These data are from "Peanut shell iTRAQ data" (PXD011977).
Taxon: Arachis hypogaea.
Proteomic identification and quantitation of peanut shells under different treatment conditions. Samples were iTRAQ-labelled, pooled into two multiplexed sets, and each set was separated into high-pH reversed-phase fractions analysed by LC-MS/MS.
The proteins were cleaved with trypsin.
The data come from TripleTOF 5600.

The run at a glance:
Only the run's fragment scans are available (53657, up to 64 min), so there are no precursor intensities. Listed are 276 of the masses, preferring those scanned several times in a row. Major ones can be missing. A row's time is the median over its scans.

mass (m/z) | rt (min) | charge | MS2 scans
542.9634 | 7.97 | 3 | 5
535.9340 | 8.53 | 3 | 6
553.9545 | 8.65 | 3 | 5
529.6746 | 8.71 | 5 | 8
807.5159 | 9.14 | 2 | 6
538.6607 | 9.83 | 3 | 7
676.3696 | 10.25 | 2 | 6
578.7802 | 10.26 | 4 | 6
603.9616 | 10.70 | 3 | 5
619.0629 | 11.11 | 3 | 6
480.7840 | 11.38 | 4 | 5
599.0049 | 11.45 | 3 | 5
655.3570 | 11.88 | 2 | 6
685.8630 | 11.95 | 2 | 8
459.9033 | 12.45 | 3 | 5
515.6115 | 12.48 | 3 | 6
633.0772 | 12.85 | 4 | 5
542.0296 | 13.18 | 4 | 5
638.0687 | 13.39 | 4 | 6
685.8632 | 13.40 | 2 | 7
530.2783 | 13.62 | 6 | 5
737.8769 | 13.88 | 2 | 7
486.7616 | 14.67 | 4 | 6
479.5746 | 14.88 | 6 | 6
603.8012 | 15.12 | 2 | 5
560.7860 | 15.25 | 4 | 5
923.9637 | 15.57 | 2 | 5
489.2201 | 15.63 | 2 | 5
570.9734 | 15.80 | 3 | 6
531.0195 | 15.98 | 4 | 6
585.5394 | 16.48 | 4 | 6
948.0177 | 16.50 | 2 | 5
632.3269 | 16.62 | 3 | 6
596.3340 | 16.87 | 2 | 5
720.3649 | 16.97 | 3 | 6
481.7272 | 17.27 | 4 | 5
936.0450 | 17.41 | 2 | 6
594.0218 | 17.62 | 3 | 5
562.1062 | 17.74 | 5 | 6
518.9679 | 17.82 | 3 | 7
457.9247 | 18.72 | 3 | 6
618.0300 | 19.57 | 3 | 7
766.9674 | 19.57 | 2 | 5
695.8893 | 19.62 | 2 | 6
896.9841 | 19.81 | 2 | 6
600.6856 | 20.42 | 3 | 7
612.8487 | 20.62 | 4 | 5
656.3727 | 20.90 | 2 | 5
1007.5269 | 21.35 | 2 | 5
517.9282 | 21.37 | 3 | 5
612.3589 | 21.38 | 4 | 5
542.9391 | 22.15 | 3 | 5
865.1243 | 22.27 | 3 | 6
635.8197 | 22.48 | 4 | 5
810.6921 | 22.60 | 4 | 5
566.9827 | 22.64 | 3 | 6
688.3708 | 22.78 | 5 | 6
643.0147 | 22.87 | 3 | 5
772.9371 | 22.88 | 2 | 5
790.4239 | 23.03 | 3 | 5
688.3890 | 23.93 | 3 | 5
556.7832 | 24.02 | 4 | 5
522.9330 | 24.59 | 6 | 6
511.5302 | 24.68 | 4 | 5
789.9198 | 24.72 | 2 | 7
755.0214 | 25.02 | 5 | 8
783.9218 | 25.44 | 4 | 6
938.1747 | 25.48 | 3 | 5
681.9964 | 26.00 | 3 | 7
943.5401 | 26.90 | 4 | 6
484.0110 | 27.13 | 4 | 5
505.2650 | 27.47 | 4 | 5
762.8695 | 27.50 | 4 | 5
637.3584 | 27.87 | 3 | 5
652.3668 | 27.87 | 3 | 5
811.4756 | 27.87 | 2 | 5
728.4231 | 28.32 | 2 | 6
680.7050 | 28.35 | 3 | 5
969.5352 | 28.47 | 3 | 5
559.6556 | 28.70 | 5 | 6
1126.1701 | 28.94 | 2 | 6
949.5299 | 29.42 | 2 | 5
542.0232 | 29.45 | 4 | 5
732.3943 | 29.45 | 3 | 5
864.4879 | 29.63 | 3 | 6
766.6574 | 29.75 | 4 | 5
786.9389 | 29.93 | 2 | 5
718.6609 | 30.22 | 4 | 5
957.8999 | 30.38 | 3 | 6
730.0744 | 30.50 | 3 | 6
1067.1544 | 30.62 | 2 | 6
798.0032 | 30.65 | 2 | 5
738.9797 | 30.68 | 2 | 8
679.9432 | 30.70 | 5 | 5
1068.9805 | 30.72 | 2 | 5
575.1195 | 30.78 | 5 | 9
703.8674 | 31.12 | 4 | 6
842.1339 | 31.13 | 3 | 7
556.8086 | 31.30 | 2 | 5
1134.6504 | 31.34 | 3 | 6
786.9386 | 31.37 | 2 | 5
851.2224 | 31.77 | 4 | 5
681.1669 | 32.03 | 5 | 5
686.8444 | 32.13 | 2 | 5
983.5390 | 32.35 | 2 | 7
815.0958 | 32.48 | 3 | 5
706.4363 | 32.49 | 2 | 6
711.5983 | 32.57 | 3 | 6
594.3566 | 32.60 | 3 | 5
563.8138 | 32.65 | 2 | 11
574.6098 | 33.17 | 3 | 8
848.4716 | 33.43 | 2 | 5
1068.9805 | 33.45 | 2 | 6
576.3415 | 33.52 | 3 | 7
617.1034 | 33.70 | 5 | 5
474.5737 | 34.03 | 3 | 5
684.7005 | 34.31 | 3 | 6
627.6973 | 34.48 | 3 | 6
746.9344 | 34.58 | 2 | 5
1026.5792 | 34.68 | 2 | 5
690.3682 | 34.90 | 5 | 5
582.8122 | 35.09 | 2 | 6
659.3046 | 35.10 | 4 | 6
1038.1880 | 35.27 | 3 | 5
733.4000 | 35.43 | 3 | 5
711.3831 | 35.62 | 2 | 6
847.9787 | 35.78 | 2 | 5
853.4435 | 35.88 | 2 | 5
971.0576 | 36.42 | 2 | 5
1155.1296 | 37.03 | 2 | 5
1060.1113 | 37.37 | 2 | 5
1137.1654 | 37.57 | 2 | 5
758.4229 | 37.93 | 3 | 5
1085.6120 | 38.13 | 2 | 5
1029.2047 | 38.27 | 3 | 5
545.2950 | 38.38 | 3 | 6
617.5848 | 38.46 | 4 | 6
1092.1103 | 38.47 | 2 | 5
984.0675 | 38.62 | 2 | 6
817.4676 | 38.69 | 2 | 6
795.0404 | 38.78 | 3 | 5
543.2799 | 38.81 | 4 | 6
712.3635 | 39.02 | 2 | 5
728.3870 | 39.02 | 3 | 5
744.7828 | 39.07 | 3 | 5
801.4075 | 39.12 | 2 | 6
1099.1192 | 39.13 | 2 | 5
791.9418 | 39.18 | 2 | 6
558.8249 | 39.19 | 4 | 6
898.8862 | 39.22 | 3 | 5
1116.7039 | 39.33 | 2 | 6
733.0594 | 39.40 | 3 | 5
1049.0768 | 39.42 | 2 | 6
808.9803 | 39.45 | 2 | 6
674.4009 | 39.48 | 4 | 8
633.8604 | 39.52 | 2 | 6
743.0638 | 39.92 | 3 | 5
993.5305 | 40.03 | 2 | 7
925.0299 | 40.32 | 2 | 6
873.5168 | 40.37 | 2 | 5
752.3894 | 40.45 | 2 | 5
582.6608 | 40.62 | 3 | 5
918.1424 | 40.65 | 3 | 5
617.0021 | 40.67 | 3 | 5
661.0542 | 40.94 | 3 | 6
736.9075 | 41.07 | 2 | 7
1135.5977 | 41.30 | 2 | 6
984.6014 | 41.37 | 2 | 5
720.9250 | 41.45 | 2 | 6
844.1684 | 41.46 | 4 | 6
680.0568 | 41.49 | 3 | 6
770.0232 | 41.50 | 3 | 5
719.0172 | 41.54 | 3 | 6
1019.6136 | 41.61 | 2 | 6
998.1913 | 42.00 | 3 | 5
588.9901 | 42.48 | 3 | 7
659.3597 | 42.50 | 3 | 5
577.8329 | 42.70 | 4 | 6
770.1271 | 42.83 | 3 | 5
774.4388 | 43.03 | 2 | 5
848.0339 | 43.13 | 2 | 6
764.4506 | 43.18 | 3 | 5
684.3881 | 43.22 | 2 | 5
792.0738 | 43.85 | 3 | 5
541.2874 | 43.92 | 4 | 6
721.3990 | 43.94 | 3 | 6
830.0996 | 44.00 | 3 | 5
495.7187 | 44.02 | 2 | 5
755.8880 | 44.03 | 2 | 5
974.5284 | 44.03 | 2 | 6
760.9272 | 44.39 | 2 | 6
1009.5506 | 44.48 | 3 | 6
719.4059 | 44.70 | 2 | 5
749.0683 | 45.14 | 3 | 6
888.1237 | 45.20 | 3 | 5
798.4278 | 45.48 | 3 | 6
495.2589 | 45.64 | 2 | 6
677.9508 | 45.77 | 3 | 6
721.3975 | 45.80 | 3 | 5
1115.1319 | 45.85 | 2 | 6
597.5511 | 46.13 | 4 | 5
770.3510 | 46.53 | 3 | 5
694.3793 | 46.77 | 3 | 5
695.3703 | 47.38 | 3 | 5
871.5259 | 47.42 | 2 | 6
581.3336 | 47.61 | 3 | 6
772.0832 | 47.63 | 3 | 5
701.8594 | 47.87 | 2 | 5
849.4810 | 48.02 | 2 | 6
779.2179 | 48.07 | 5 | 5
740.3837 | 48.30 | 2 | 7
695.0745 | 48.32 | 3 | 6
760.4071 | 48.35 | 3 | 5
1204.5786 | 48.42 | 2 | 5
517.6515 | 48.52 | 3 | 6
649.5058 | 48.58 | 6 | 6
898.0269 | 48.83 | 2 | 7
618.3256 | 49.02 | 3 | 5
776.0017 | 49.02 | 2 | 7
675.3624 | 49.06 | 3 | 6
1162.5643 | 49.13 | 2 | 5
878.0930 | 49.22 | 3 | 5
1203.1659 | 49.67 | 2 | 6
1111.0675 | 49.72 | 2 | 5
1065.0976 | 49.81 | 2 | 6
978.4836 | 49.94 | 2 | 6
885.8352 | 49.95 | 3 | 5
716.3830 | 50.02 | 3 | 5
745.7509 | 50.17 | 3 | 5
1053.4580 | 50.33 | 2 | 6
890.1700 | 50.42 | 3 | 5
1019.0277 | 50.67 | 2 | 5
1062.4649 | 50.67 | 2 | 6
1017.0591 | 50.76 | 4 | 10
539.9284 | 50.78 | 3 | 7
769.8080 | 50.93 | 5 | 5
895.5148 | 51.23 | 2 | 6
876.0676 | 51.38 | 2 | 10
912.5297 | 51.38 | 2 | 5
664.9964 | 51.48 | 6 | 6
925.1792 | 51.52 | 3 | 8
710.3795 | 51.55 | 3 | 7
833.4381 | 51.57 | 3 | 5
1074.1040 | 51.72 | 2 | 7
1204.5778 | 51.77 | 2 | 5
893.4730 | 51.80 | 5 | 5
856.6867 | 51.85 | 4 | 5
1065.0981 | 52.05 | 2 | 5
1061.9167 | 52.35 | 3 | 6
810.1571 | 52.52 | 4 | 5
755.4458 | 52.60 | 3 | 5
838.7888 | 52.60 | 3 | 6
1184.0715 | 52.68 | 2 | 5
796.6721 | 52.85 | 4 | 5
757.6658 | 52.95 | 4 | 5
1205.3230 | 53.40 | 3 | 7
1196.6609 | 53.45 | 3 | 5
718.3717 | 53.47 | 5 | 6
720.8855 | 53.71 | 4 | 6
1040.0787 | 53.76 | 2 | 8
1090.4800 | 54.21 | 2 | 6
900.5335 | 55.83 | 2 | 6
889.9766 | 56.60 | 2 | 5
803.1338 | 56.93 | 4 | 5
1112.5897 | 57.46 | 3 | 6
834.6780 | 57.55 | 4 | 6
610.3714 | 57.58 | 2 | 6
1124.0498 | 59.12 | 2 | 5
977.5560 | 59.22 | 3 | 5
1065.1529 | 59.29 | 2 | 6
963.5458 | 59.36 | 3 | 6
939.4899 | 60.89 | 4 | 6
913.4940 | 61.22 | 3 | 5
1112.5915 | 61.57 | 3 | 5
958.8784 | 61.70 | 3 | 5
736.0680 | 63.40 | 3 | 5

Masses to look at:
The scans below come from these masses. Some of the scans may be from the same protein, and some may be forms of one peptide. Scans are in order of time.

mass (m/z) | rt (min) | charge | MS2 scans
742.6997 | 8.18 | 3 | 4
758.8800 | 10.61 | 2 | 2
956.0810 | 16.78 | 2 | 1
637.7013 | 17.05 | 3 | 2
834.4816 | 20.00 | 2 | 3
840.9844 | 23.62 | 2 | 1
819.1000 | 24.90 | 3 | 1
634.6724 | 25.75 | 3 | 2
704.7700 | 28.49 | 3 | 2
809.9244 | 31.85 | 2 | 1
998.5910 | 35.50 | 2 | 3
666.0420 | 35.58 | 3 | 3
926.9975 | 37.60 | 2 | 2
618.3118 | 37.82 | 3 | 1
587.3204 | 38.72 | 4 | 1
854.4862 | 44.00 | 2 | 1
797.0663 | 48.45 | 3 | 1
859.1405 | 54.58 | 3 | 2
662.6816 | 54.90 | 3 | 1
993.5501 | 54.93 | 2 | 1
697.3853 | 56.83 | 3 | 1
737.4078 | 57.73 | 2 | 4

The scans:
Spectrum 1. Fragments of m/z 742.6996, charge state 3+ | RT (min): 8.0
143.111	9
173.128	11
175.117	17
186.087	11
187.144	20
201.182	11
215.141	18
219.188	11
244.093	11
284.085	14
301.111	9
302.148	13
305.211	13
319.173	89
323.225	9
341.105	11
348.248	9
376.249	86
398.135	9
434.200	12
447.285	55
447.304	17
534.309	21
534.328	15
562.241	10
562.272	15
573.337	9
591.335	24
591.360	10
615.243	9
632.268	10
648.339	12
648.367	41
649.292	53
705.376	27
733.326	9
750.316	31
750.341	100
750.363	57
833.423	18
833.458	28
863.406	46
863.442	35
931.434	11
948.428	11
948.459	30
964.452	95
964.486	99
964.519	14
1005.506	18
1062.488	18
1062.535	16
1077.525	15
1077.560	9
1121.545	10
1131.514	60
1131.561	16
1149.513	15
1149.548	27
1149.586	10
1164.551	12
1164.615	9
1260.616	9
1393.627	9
Suggested sequence: [+304.2054]-AASGGGQDGGSITITSQDGSR
Est. probability: 0.99
Other candidates: none found
From: AIG1-type G domain-containing protein (Ahy_A03g011856, A0A445DRX5)
Peaks accounted for: 750.341 y7 | 964.486 y9 | 319.173 y3 | 376.249 b1 | 1131.514 b11-H2O | 447.285 b2 | 649.292 y6 | 863.406 y8 | 648.367 b5 | 948.459 b8 | 833.458 b7 | 1149.548 b11 | 705.376 b6 | 591.335 b4 | 187.144 internal IT-CO | 215.141 internal IT | 1005.506 b9 | 175.117 y1 | 534.328 b3 | 302.148 y3-NH3 | 434.200 y4 | 186.087 internal GQ | 931.434 b8-NH3 | 244.093 internal QD | 1121.545 a11 | 632.268 y6-NH3 | 573.337 b4-H2O | 348.248 a1 | 1077.560 y10 | 1260.616 y13-H2O

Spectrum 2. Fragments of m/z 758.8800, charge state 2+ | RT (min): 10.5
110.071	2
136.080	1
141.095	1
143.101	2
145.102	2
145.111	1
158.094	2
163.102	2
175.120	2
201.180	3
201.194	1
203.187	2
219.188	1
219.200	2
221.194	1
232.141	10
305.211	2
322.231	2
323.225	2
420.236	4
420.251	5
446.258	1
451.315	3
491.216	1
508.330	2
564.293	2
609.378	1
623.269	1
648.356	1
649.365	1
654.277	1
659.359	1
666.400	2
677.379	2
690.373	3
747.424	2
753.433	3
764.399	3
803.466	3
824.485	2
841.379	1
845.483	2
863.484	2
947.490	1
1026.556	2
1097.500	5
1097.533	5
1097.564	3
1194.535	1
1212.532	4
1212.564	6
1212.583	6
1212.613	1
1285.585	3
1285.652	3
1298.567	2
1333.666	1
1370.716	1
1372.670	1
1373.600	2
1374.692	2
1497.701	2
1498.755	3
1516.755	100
Suggested sequence: [+304.2054]-DGSLSVYSGDGR
Est. probability: 0.99
Other candidates: none found
From: Protein-L-isoaspartate O-methyltransferase (Ahy_A01g002555, A0A445EQW5)
Peaks accounted for: 1516.755 precursor | 232.141 y2 | 1097.533 y11 | 420.236 b1 | 764.399 b5 | 305.211 whole tag | 158.094 y1-NH3 | 175.120 y1 | 564.293 b3 | 863.484 b6 | 677.379 b4 | 845.483 b6-H2O | 1026.556 b7 | 491.216 y5 | 654.277 y6 | 659.359 b4-H2O

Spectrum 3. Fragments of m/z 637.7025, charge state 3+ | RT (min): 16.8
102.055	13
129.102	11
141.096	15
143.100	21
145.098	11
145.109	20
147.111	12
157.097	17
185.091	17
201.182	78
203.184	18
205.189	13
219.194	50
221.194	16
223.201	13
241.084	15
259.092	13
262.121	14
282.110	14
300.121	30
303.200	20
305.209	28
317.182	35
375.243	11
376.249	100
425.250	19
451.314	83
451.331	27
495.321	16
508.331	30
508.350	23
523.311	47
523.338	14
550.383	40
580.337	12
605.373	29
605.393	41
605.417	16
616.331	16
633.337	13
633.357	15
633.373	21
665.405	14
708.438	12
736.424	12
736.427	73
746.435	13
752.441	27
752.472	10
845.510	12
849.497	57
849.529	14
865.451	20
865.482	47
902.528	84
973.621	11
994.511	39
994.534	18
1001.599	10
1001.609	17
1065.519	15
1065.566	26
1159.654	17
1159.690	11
Suggested sequence: [+304.2054]-RGDIVGVTGFPGK[+304.2054]
Est. probability: 0.99
Other candidates: none found
From: Lysine--tRNA ligase (Ahy_A01g001534, A0A445ENV4)
Peaks accounted for: 902.528 b6 | 451.314 y1 | 605.393 y3 | 317.182 b3++ | 508.331 y2 | 605.373 a3 | 305.209 whole tag | 303.200 y3++ | 1001.609 b7 | 616.331 b3-NH3 | 633.357 b3 | 746.435 b4 | 845.510 b5 | 580.337 b9++ | 1159.690 b9 | 752.472 y4

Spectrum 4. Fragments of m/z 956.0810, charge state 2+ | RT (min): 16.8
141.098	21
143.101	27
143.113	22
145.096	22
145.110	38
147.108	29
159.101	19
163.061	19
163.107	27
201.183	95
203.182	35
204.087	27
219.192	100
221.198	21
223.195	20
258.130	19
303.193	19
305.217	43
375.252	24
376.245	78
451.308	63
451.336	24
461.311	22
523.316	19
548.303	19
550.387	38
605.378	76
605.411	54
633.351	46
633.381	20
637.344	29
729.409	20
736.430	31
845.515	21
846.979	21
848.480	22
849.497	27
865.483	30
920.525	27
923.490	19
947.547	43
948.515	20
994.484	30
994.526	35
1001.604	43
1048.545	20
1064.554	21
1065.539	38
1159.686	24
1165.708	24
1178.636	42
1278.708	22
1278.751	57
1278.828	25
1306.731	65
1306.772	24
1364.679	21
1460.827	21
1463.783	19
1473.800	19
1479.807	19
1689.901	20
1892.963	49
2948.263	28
The same neutral mass as scan 3, in a different charge state and at about the same time. Recurring here: that scan's b3, b5, b7 and b9.
Suggested sequence: [+304.2054]-RGDIVGVTGFPGK[+304.2054]
Est. probability: 0.99
Other candidates: none found
From: Lysine--tRNA ligase (Ahy_A01g001534, A0A445ENV4)
Peaks accounted for: 605.378 a3 | 1306.731 b10 | 1278.751 y10 | 633.351 b3 | 947.547 precursor-NH3++ | 1001.604 b7 | 1159.686 b9 | 1165.708 y9 | 461.311 b1 | 1460.827 b12 | 845.515 b5 | 729.409 b4-NH3

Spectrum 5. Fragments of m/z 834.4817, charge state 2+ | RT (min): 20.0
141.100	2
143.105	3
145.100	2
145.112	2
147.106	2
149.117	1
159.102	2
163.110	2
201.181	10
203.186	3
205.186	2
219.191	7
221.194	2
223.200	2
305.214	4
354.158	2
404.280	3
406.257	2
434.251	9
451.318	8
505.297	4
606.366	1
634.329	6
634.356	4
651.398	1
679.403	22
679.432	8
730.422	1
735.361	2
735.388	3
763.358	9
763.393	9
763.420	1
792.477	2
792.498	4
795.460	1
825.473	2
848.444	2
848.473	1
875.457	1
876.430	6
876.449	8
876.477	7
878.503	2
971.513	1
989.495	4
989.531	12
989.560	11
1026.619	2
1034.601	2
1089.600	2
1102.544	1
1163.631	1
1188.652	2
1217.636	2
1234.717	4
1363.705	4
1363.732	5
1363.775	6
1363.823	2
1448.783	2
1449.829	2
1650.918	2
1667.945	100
Suggested sequence: [+304.2054]-EAEEIIPMK[+304.2054]
Est. probability: 0.99
Other candidates: none found
From: Protein HEAT INTOLERANT 4-like (Ahy_B03g063484, A0A444ZXA3)
Peaks accounted for: 1667.945 precursor | 679.403 y3 | 989.560 b6 | 434.251 b1 | 876.449 b5 | 451.318 y1 | 634.329 b3 | 305.214 whole tag | 1234.717 y8 | 792.498 y4 | 505.297 b2 | 825.473 precursor-H2O++ | 406.257 a1 | 1217.636 b8

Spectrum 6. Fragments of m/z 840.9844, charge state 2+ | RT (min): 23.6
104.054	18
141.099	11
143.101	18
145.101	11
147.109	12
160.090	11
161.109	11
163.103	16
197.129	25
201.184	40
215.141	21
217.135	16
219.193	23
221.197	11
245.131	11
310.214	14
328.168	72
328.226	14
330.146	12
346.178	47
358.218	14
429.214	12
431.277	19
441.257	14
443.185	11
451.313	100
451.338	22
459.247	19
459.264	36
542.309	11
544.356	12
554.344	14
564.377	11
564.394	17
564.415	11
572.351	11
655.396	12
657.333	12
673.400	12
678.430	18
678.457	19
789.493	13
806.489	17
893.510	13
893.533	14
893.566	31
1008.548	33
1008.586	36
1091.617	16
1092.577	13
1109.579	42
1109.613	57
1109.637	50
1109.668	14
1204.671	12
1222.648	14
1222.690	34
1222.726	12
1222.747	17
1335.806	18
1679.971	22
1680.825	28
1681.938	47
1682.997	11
Suggested sequence: LTMLLTDSQNIK[+304.2054]
Est. probability: 0.99
Other candidates: none found
From: Lysine--tRNA ligase (Ahy_A01g001534, A0A445ENV4)
Peaks accounted for: 451.313 y1 | 328.168 b3-H2O | 1109.613 y7 | 346.178 b3 | 459.264 b4 | 1222.690 y8 | 1008.548 y6 | 197.129 b2-H2O | 215.141 b2 | 678.457 y3 | 104.054 imm. M | 564.394 y2 | 806.489 y4 | 1091.617 y7-H2O | 217.135 internal ML-CO | 554.344 b5-H2O | 441.257 b4-H2O | 893.533 y5 | 1092.577 y7-NH3 | 673.400 b6 | 1204.671 y8-H2O | 655.396 b6-H2O | 572.351 b5 | 245.131 internal ML

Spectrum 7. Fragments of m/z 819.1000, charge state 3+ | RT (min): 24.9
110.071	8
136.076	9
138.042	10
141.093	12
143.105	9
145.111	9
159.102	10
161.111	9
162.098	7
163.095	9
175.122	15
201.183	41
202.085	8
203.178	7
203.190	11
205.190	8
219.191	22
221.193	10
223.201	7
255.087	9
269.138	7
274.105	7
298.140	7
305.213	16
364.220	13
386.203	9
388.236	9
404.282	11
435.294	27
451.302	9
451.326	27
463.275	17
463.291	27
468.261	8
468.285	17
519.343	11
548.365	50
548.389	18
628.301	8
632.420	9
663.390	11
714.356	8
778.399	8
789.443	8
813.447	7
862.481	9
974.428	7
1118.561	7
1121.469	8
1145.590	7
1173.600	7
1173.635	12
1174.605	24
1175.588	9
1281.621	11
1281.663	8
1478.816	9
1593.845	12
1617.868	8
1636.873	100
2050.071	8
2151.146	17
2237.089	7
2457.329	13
Suggested sequence: [+304.2054]-TLLDDN[+0.9840]SNLLREEADK[+304.2054]
Est. probability: 0.25
Other candidates: [+304.2054]-TLLDDNSNLLREEADK[+304.2054] with an M+1 precursor, 0.05; [+304.2054]-TLLDDNSN[+0.9840]LLREEADK[+304.2054], 0.05
From: Agenet domain-containing protein (Ahy_B09g096273, A0A444XJI9), if the peptide is right
Peaks accounted for (best match): 451.326 y1 | 305.213 whole tag | 1593.845 y11 | 519.343 b2 | 862.481 b5 | 1478.816 y10 | 632.420 b3 | 2050.071 y15 | 813.447 precursor-NH3+++

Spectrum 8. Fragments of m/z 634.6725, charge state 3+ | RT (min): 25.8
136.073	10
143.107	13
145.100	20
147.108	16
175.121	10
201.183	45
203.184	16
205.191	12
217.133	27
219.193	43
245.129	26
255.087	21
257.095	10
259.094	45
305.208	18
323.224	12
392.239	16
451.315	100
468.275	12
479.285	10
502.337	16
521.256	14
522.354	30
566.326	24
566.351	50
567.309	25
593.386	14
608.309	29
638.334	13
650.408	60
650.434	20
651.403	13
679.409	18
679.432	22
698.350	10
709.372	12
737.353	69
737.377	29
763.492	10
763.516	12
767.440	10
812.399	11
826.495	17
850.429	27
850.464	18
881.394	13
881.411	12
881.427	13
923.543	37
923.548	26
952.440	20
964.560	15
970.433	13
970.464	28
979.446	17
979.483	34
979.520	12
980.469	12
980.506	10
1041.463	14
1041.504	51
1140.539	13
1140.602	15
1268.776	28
Suggested sequence: [+304.2054]-SSEELEPFLDK[+304.2054]
Est. probability: 0.99
Other candidates: none found
From: a variant or close relative of RNA helicase (Ahy_A02g005841, A0A445E8L3)
Peaks accounted for: 451.315 y1 | 737.353 b4 | 566.351 y2 | 979.483 b6 | 608.309 b3 | 850.429 b5 | 923.548 y5 | 679.432 y3 | 826.495 y4 | 392.239 b1 | 479.285 b2
Probably co-isolated: [+304.2054]-FDMGGSAAVLGAAK[+304.2054]/3 at m/z 635.01, with 522.354 y2 | 567.309 b2 | 593.386 y3 | 650.408 y4 | 698.350 b3 | 763.492 y5

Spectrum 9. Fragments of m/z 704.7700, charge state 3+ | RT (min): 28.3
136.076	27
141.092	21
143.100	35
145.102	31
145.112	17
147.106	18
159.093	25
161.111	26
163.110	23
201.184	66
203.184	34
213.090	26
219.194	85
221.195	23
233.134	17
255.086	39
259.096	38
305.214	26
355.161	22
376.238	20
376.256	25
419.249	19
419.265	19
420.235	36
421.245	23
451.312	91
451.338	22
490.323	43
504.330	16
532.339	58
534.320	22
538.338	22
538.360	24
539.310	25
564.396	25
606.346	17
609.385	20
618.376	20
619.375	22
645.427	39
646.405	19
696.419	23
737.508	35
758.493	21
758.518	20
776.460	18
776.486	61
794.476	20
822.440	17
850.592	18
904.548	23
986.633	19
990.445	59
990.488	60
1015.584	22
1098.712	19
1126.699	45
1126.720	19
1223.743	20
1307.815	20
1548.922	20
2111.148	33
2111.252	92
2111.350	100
Suggested sequence: [+304.2054]-K[+304.2054]IEFPLPDIK[+304.2054]
Est. probability: 0.99
Other candidates: none found
From: AAA+ ATPase domain-containing protein (Ahy_A06g027839, A0A445CPZ1)
Peaks accounted for: 451.312 y1 | 776.486 y4 | 1126.699 b4 | 490.323 b3++ | 737.508 b1 | 564.396 y2 | 1548.922 b8 | 1223.743 b5 | 986.633 y6 | 1098.712 a4 | 850.592 b2

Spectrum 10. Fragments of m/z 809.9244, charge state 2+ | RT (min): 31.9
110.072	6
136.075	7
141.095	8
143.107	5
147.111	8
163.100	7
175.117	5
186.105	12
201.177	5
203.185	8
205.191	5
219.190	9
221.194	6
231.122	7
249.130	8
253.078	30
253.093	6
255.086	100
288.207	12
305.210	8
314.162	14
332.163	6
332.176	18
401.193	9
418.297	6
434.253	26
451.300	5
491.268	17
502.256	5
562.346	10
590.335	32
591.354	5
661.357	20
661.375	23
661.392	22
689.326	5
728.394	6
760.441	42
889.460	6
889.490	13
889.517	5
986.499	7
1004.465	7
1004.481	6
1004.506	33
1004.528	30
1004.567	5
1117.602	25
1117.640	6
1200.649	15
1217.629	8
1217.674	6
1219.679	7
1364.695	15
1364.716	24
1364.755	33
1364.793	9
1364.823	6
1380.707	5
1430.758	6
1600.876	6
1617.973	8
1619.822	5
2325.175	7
Suggested sequence: not identified

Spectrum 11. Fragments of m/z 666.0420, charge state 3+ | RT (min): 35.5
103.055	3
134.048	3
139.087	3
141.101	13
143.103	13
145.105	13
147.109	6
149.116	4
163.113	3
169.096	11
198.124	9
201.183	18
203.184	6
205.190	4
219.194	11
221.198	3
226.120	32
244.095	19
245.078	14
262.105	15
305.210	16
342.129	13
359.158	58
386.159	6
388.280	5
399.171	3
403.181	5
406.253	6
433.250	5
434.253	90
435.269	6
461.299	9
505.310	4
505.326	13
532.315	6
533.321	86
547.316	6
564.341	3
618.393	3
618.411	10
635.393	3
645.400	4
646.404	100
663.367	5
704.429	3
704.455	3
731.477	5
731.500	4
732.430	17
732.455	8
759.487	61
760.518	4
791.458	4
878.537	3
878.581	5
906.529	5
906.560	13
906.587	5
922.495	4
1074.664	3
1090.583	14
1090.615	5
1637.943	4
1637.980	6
Suggested sequence: [+304.2054]-EVLLFPAMK[+304.2054]PQD
Est. probability: 0.99
Other candidates: none found
From: Lysine--tRNA ligase (Ahy_A01g001534, A0A445ENV4)
Peaks accounted for: 646.404 b3 | 434.253 b1 | 533.321 b2 | 759.487 b4 | 359.158 y3 | 226.120 internal PQ | 244.095 y2-H2O | 305.210 whole tag | 262.105 y2 | 245.078 y2-NH3 | 1090.583 y7 | 505.326 a2 | 906.560 b5 | 141.101 internal PA-CO | 342.129 y3-NH3 | 169.096 internal PA | 618.411 a3 | 198.124 internal PQ-CO | 406.253 a1 | 1637.980 b9 | 731.500 a4 | 922.495 y5 | 791.458 y4 | 1074.664 b7

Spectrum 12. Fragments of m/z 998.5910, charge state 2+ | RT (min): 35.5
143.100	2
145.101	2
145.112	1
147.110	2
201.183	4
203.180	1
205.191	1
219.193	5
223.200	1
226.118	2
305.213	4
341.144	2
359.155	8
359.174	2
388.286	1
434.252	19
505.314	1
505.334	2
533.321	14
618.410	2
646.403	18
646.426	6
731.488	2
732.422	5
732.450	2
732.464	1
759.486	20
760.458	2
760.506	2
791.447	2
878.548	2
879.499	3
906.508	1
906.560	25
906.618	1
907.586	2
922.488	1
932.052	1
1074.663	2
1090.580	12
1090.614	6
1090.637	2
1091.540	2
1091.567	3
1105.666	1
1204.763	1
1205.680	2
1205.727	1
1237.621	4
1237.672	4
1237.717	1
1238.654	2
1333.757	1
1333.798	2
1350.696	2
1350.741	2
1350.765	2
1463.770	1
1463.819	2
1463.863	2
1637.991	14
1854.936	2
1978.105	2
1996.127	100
Same neutral mass as scan 11, in a different charge state and at about the same time. Shared peaks include scan 11's b4, b5, b7, b9, y3, y4, y5 and y7.
Suggested sequence: [+304.2054]-EVLLFPAMK[+304.2054]PQD
Est. probability: 0.99
Other candidates: none found
From: Lysine--tRNA ligase (Ahy_A01g001534, A0A445ENV4)
Peaks accounted for: 1996.127 precursor | 906.560 b5 | 759.486 b4 | 434.252 b1 | 646.403 b3 | 1637.991 b9 | 533.321 b2 | 1090.580 y7 | 359.155 y3 | 732.422 y10++ | 1237.672 y8 | 305.213 whole tag | 791.447 y4 | 505.334 a2 | 226.118 internal PQ | 1463.819 y10 | 341.144 y3-H2O | 1350.741 y9 | 1205.680 b8 | 618.410 a3 | 1074.663 b7 | 932.052 b11++ | 922.488 y5

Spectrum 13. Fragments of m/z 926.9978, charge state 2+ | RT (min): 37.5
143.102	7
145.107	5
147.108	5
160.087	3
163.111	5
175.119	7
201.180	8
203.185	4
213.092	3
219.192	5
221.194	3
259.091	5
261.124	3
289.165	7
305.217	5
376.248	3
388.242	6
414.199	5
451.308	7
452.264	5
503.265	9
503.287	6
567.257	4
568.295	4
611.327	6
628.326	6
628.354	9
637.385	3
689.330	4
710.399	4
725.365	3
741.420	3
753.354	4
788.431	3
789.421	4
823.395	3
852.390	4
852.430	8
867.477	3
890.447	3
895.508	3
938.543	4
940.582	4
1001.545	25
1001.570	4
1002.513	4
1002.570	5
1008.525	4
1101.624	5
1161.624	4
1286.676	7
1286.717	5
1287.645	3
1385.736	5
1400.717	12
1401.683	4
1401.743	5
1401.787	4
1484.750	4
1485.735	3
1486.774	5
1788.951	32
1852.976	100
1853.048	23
Suggested sequence: [+304.2054]-M[+15.9949]DWVPYIPLENR
Est. probability: 0.90
Other candidates: none found
From: Protein HEAT INTOLERANT 4-like (Ahy_B03g063484, A0A444ZXA3)
Peaks accounted for: 1001.545 y8 | 852.430 b4 | 1286.676 y10 | 175.119 y1 | 289.165 y2 | 1401.743 y11 | 753.354 b3 | 1161.624 b7-CH4SO | 725.365 a3 | 788.431 b4-CH4SO | 741.420 y6

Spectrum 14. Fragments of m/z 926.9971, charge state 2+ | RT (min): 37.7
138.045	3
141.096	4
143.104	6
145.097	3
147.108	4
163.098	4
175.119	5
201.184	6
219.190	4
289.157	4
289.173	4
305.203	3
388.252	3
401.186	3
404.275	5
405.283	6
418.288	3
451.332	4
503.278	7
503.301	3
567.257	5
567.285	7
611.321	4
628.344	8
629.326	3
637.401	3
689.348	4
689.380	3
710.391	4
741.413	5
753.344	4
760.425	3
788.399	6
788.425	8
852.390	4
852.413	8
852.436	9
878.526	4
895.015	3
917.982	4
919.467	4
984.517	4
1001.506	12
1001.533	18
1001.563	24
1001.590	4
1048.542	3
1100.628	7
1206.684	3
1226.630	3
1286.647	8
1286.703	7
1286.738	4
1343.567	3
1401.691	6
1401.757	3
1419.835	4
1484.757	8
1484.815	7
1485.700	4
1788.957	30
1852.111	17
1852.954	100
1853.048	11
The same precursor as scan 13 and at about the same time. The peaks in common include that scan's b3, b4, y1, y2, y6, y8 and y10.
Suggested sequence: [+304.2054]-M[+15.9949]DWVPYIPLENR
Est. probability: 0.99
Other candidates: none found
From: Protein HEAT INTOLERANT 4-like (Ahy_B03g063484, A0A444ZXA3)
Peaks accounted for: 1001.533 y8 | 852.413 b4 | 628.344 y5 | 1100.628 y9 | 1286.703 y10 | 567.285 b2 | 1401.691 y11 | 175.119 y1 | 741.413 y6 | 689.348 b3-CH4SO | 611.321 y5-NH3 | 289.157 y2 | 984.517 y8-NH3 | 917.982 precursor-H2O++ | 753.344 b3 | 401.186 y3-NH3

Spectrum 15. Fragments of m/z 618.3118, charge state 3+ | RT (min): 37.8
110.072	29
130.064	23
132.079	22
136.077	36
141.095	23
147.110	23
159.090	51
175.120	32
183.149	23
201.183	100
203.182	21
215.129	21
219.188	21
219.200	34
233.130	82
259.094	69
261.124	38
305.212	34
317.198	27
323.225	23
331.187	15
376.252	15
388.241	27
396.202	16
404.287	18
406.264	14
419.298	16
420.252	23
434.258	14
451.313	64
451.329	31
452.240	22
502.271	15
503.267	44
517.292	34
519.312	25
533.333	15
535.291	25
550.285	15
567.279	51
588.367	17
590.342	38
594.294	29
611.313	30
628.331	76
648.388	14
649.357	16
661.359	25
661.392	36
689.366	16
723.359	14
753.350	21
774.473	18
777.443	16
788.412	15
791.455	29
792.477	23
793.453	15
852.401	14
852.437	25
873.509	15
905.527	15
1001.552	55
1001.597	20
The same neutral mass as scan 14, in a different charge state and at about the same time. Shared peaks include that scan's b2, b3, y1, y5 and y8.
Suggested sequence: [+304.2054]-M[+15.9949]DWVPYIPLENR
Est. probability: 0.95
Other candidates: none found
From: Protein HEAT INTOLERANT 4-like (Ahy_B03g063484, A0A444ZXA3)
Peaks accounted for: 628.331 y5 | 1001.552 y8 | 567.279 b2 | 159.090 imm. W | 136.077 imm. Y | 305.212 whole tag | 175.120 y1 | 611.313 y5-NH3 | 852.437 b4 | 452.240 b1 | 753.350 b3

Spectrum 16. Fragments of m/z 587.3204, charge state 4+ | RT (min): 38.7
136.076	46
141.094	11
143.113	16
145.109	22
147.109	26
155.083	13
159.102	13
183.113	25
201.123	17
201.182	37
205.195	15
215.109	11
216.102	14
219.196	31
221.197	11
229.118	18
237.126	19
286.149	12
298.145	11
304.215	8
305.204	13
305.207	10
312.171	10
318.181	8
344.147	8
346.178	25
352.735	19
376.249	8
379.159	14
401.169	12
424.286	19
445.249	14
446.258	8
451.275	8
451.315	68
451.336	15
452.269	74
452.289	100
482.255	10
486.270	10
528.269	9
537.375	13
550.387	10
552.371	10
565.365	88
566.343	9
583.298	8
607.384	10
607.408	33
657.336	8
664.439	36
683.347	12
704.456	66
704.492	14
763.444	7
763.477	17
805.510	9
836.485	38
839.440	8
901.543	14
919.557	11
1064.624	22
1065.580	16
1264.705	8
Suggested sequence: [+304.2054]-FIVGDLDVTYNTPGVK[+304.2054]
Est. probability: 0.99
Other candidates: none found
From: soluble epoxide hydrolase (Ahy_A06g027052, A0A445CMH5)
Peaks accounted for: 452.289 b1 | 565.365 b2 | 451.315 y1 | 704.456 y4 | 136.076 imm. Y | 836.485 b5 | 664.439 b3 | 607.408 y3 | 183.113 internal VT-H2O | 1064.624 y7-H2O | 352.735 y4++ | 424.286 a1 | 229.118 internal DL | 201.123 internal VT | 1065.580 y7-NH3 | 379.159 internal TYN | 901.543 y6-H2O | 155.083 internal PG | 537.375 a2 | 401.169 internal GDLD | 919.557 y6 | 550.387 y2 | 805.510 y5 | 1264.705 b9 | 451.275 y6-H2O++ | 344.147 internal DLD

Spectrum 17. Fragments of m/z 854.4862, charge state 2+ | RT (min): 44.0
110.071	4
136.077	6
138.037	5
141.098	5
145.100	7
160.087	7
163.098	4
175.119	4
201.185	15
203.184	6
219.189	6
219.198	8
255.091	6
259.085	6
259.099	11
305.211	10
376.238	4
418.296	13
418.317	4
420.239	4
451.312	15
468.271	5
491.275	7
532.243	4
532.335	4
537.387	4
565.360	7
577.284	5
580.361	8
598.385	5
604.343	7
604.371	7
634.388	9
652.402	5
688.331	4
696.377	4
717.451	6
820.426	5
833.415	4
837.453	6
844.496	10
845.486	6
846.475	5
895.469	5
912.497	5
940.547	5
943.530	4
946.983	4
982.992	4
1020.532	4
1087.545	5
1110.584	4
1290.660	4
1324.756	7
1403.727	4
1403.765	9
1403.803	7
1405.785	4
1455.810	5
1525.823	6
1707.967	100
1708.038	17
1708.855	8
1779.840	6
Suggested sequence: [+304.2054]-LFSLSEEFK[+304.2054]
Est. probability: 0.90
Other candidates: none found
From: RNA helicase (Ahy_A02g005841, A0A445E8L3)
Peaks accounted for: 1707.967 precursor | 451.312 y1 | 418.296 b1 | 305.211 whole tag | 634.388 b3-H2O | 565.360 b2 | 845.486 precursor-H2O++ | 652.402 b3 | 598.385 y2 | 1110.584 b7 | 1290.660 y8

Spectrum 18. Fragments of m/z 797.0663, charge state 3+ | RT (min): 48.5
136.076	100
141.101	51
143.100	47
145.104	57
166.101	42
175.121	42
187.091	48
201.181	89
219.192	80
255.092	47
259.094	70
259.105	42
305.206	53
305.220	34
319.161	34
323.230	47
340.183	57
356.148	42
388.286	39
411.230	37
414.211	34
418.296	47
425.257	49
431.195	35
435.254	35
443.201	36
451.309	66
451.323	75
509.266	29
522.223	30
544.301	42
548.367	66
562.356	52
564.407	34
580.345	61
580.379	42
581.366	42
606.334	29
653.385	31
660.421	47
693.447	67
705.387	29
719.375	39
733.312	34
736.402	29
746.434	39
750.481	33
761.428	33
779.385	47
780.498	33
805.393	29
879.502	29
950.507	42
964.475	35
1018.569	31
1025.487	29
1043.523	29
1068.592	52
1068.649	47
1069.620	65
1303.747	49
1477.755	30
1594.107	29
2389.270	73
Suggested sequence: unidentified

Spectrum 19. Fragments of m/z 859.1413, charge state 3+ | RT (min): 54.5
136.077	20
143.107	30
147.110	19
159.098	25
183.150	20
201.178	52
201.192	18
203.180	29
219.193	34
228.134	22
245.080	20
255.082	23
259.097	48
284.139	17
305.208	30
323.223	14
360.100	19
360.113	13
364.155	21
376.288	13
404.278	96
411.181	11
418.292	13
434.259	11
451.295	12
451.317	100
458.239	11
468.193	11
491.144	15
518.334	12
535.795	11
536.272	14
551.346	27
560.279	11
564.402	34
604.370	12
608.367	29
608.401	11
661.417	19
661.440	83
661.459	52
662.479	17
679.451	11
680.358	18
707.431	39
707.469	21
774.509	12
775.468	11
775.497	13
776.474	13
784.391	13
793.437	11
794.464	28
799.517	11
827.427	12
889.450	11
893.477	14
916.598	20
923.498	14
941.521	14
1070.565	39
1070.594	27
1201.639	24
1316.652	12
Suggested sequence: [+304.2054]-VFGVSFEMDEDVAALPLK[+304.2054]
Est. probability: 0.99
Other candidates: none found
From: Transmembrane proteinA (DS421_19g647730, A0A6B9V5M9)
Peaks accounted for: 451.317 y1 | 404.278 b1 | 661.459 y3 | 707.431 b4 | 564.402 y2 | 305.208 whole tag | 608.367 b3 | 794.464 b5 | 551.346 b2 | 1070.594 b7 | 1201.639 b8 | 916.598 y6 | 360.100 internal DED | 491.144 internal MDED | 941.521 b6 | 376.288 a1 | 776.474 b5-H2O | 1316.652 b9

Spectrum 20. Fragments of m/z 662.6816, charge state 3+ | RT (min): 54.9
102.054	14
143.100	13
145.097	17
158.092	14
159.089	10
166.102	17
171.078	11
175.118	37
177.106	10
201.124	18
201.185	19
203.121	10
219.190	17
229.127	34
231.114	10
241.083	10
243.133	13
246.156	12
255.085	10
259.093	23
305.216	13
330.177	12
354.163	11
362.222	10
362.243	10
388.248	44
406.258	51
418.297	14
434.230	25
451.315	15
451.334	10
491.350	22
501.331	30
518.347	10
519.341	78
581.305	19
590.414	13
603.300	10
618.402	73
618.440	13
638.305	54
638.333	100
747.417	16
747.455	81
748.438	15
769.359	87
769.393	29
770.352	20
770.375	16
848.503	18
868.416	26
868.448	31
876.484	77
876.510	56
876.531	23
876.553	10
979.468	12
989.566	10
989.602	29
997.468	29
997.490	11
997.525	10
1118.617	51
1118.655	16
Suggested sequence: [+304.2054]-TIVEELEVMGFSTAR
Est. probability: 0.99
Other candidates: none found
From: UBA domain-containing protein (Ahy_B03g068799, A0A445AAU1)
Peaks accounted for: 638.333 y6 | 769.359 y7 | 747.455 b4 | 519.341 b2 | 618.402 b3 | 876.510 b5 | 406.258 b1 | 1118.617 b7 | 175.118 y1 | 229.127 y2-NH3 | 868.448 y8 | 501.331 b2-H2O | 997.468 y9 | 434.230 y4 | 259.093 internal EE | 491.350 a2 | 581.305 y5 | 848.503 a5 | 102.054 imm. E | 158.092 y1-NH3 | 590.414 a3 | 243.133 internal EL | 979.468 y9-H2O | 246.156 y2 | 330.177 y3-NH3 | 989.566 b6 | 231.114 internal VM | 203.121 internal VM-CO

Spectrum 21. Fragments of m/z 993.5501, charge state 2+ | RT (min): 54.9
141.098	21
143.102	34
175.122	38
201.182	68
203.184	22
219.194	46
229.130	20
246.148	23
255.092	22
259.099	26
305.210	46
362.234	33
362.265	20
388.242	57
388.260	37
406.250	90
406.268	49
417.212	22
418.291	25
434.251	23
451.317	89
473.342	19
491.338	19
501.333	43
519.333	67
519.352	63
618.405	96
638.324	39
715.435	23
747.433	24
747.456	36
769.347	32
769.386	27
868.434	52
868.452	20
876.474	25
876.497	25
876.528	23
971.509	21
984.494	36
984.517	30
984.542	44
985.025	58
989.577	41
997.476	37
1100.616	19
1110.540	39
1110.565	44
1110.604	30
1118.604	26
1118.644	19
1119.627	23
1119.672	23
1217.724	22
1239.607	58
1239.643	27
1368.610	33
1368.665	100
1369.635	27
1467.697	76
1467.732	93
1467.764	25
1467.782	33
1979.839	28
The same neutral mass as scan 20, in a different charge state and at about the same time. Recurring here: that scan's b3, b4, b5, b6, y1, y6, y8 and y9.
Suggested sequence: [+304.2054]-TIVEELEVMGFSTAR
Est. probability: 0.99
Other candidates: none found
From: UBA domain-containing protein (Ahy_B03g068799, A0A445AAU1)
Peaks accounted for: 1368.665 y12 | 618.405 b3 | 1467.732 y13 | 519.352 b2 | 985.025 precursor-NH3++ | 1239.607 y11 | 868.434 y8 | 305.210 whole tag | 1110.565 y10 | 501.333 b2-H2O | 989.577 b6 | 638.324 y6 | 175.122 y1 | 997.476 y9 | 747.456 b4 | 984.517 precursor-H2O++ | 876.497 b5 | 417.212 y4-NH3 | 229.130 y2-NH3 | 1100.616 b7-H2O | 1118.644 b7

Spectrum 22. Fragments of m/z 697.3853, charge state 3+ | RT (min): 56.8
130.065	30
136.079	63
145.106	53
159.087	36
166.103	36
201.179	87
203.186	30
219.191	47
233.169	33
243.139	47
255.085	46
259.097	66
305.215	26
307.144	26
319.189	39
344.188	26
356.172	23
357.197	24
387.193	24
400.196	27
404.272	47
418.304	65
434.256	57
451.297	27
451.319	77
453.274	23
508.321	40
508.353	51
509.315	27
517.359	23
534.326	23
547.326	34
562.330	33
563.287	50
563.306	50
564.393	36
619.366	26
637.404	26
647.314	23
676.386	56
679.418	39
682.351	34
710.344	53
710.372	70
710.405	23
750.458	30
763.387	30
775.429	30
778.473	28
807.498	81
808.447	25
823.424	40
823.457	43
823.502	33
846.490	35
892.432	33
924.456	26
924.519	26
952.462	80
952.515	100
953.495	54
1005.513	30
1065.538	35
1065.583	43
Suggested sequence: [+304.2054]-EEFLELFAGLEGK[+304.2054]
Est. probability: 0.99
Other candidates: none found
From: AB hydrolase-1 domain-containing protein (Ahy_B01g056895, A0A445AZS7)
Peaks accounted for: 952.515 b5 | 807.498 y5 | 451.319 y1 | 710.372 b3 | 434.256 b1 | 563.306 b2 | 1065.583 b6 | 823.457 b4 | 319.189 y3++ | 750.458 y4 | 305.215 whole tag | 619.366 y3-H2O

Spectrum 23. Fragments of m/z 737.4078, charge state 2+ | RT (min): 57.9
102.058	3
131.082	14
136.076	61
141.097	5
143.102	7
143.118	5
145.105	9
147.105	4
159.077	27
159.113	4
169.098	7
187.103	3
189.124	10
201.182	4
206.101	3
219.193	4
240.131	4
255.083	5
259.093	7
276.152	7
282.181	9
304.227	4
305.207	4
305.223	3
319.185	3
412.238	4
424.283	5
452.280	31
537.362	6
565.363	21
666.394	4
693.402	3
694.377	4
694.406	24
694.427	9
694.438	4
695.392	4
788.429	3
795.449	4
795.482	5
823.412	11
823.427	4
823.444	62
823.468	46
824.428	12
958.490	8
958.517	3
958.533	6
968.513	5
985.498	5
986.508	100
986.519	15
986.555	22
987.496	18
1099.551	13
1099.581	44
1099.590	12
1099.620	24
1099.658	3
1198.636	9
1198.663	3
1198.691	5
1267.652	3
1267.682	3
Suggested sequence: [+304.2054]-FLEEYIVSAV
Est. probability: 0.99
Other candidates: none found
From: AB hydrolase-1 domain-containing protein (Ahy_B01g056895, A0A445AZS7)
Peaks accounted for: 986.508 b5 | 823.444 b4 | 136.076 imm. Y | 452.280 b1 | 159.077 internal SA | 694.406 b3 | 565.363 b2 | 131.082 internal SA-CO | 1099.590 b6 | 189.124 y2 | 259.093 internal EE | 276.152 y3 | 537.362 a2 | 424.283 a1 | 968.513 b5-H2O | 795.449 a4 | 1267.682 b8-H2O | 958.517 a5 | 1198.663 b7

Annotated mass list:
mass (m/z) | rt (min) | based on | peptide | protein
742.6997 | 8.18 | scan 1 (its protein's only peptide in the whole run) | [+304.2054]-AASGGGQDGGSITITSQDGSR | AIG1-type G domain-containing protein (A0A445DRX5) (rests on one peptide)
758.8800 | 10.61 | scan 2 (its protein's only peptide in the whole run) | [+304.2054]-DGSLSVYSGDGR | Protein-L-isoaspartate O-methyltransferase (A0A445EQW5) (rests on one peptide)
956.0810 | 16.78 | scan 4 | [+304.2054]-RGDIVGVTGFPGK[+304.2054] | Lysine--tRNA ligase (A0A445ENV4)
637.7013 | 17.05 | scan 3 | [+304.2054]-RGDIVGVTGFPGK[+304.2054] | Lysine--tRNA ligase (A0A445ENV4)
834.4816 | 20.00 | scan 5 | [+304.2054]-EAEEIIPMK[+304.2054] | Protein HEAT INTOLERANT 4-like (A0A444ZXA3)
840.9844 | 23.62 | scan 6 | LTMLLTDSQNIK[+304.2054] | Lysine--tRNA ligase (A0A445ENV4)
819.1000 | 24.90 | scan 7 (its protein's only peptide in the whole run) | [+304.2054]-TLLDDN[+0.9840]SNLLREEADK[+304.2054] (only a guess) | Agenet domain-containing protein (A0A444XJI9), if the peptide is right (rests on one peptide)
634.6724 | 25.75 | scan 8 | [+304.2054]-SSEELEPFLDK[+304.2054] | a variant or close relative of RNA helicase (A0A445E8L3)
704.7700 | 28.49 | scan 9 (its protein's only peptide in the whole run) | [+304.2054]-K[+304.2054]IEFPLPDIK[+304.2054] | AAA+ ATPase domain-containing protein (A0A445CPZ1) (rests on one peptide)
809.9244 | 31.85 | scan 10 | unknown | -
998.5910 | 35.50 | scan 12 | [+304.2054]-EVLLFPAMK[+304.2054]PQD | Lysine--tRNA ligase (A0A445ENV4)
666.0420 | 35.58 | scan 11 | [+304.2054]-EVLLFPAMK[+304.2054]PQD | Lysine--tRNA ligase (A0A445ENV4)
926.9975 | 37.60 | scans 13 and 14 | [+304.2054]-M[+15.9949]DWVPYIPLENR | Protein HEAT INTOLERANT 4-like (A0A444ZXA3)
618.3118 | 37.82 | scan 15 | [+304.2054]-M[+15.9949]DWVPYIPLENR | Protein HEAT INTOLERANT 4-like (A0A444ZXA3)
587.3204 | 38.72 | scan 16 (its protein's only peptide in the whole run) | [+304.2054]-FIVGDLDVTYNTPGVK[+304.2054] | soluble epoxide hydrolase (A0A445CMH5) (rests on one peptide)
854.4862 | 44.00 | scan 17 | [+304.2054]-LFSLSEEFK[+304.2054] | RNA helicase (A0A445E8L3)
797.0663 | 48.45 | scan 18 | unknown | -
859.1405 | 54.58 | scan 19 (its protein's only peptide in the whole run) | [+304.2054]-VFGVSFEMDEDVAALPLK[+304.2054] | Transmembrane proteinA (A0A6B9V5M9) (rests on one peptide)
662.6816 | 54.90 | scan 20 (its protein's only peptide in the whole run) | [+304.2054]-TIVEELEVMGFSTAR | UBA domain-containing protein (A0A445AAU1) (rests on one peptide)
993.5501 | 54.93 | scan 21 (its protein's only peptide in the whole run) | [+304.2054]-TIVEELEVMGFSTAR | UBA domain-containing protein (A0A445AAU1) (rests on one peptide)
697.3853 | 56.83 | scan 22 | [+304.2054]-EEFLELFAGLEGK[+304.2054] | AB hydrolase-1 domain-containing protein (A0A445AZS7)
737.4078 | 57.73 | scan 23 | [+304.2054]-FLEEYIVSAV | AB hydrolase-1 domain-containing protein (A0A445AZS7)

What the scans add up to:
- Scans 3, 4, 6, 11 and 12: 3 peptides of Lysine--tRNA ligase (Ahy_A01g001534, A0A445ENV4). These scans cover residues 209-221 and 609-632 of its 632 residues.
- Scans 5, 13, 14 and 15: 2 peptides of Protein HEAT INTOLERANT 4-like (Ahy_B03g063484, A0A444ZXA3). These scans cover residues 134-142 and 146-157 of its 331 residues.
- Scans 8 and 17: 2 peptides of RNA helicase (Ahy_A02g005841, A0A445E8L3) or of its close relatives.
- Scans 22 and 23: 2 peptides of AB hydrolase-1 domain-containing protein (Ahy_B01g056895, A0A445AZS7). These scans cover residues 293-305 and 360-369 of its 369 residues.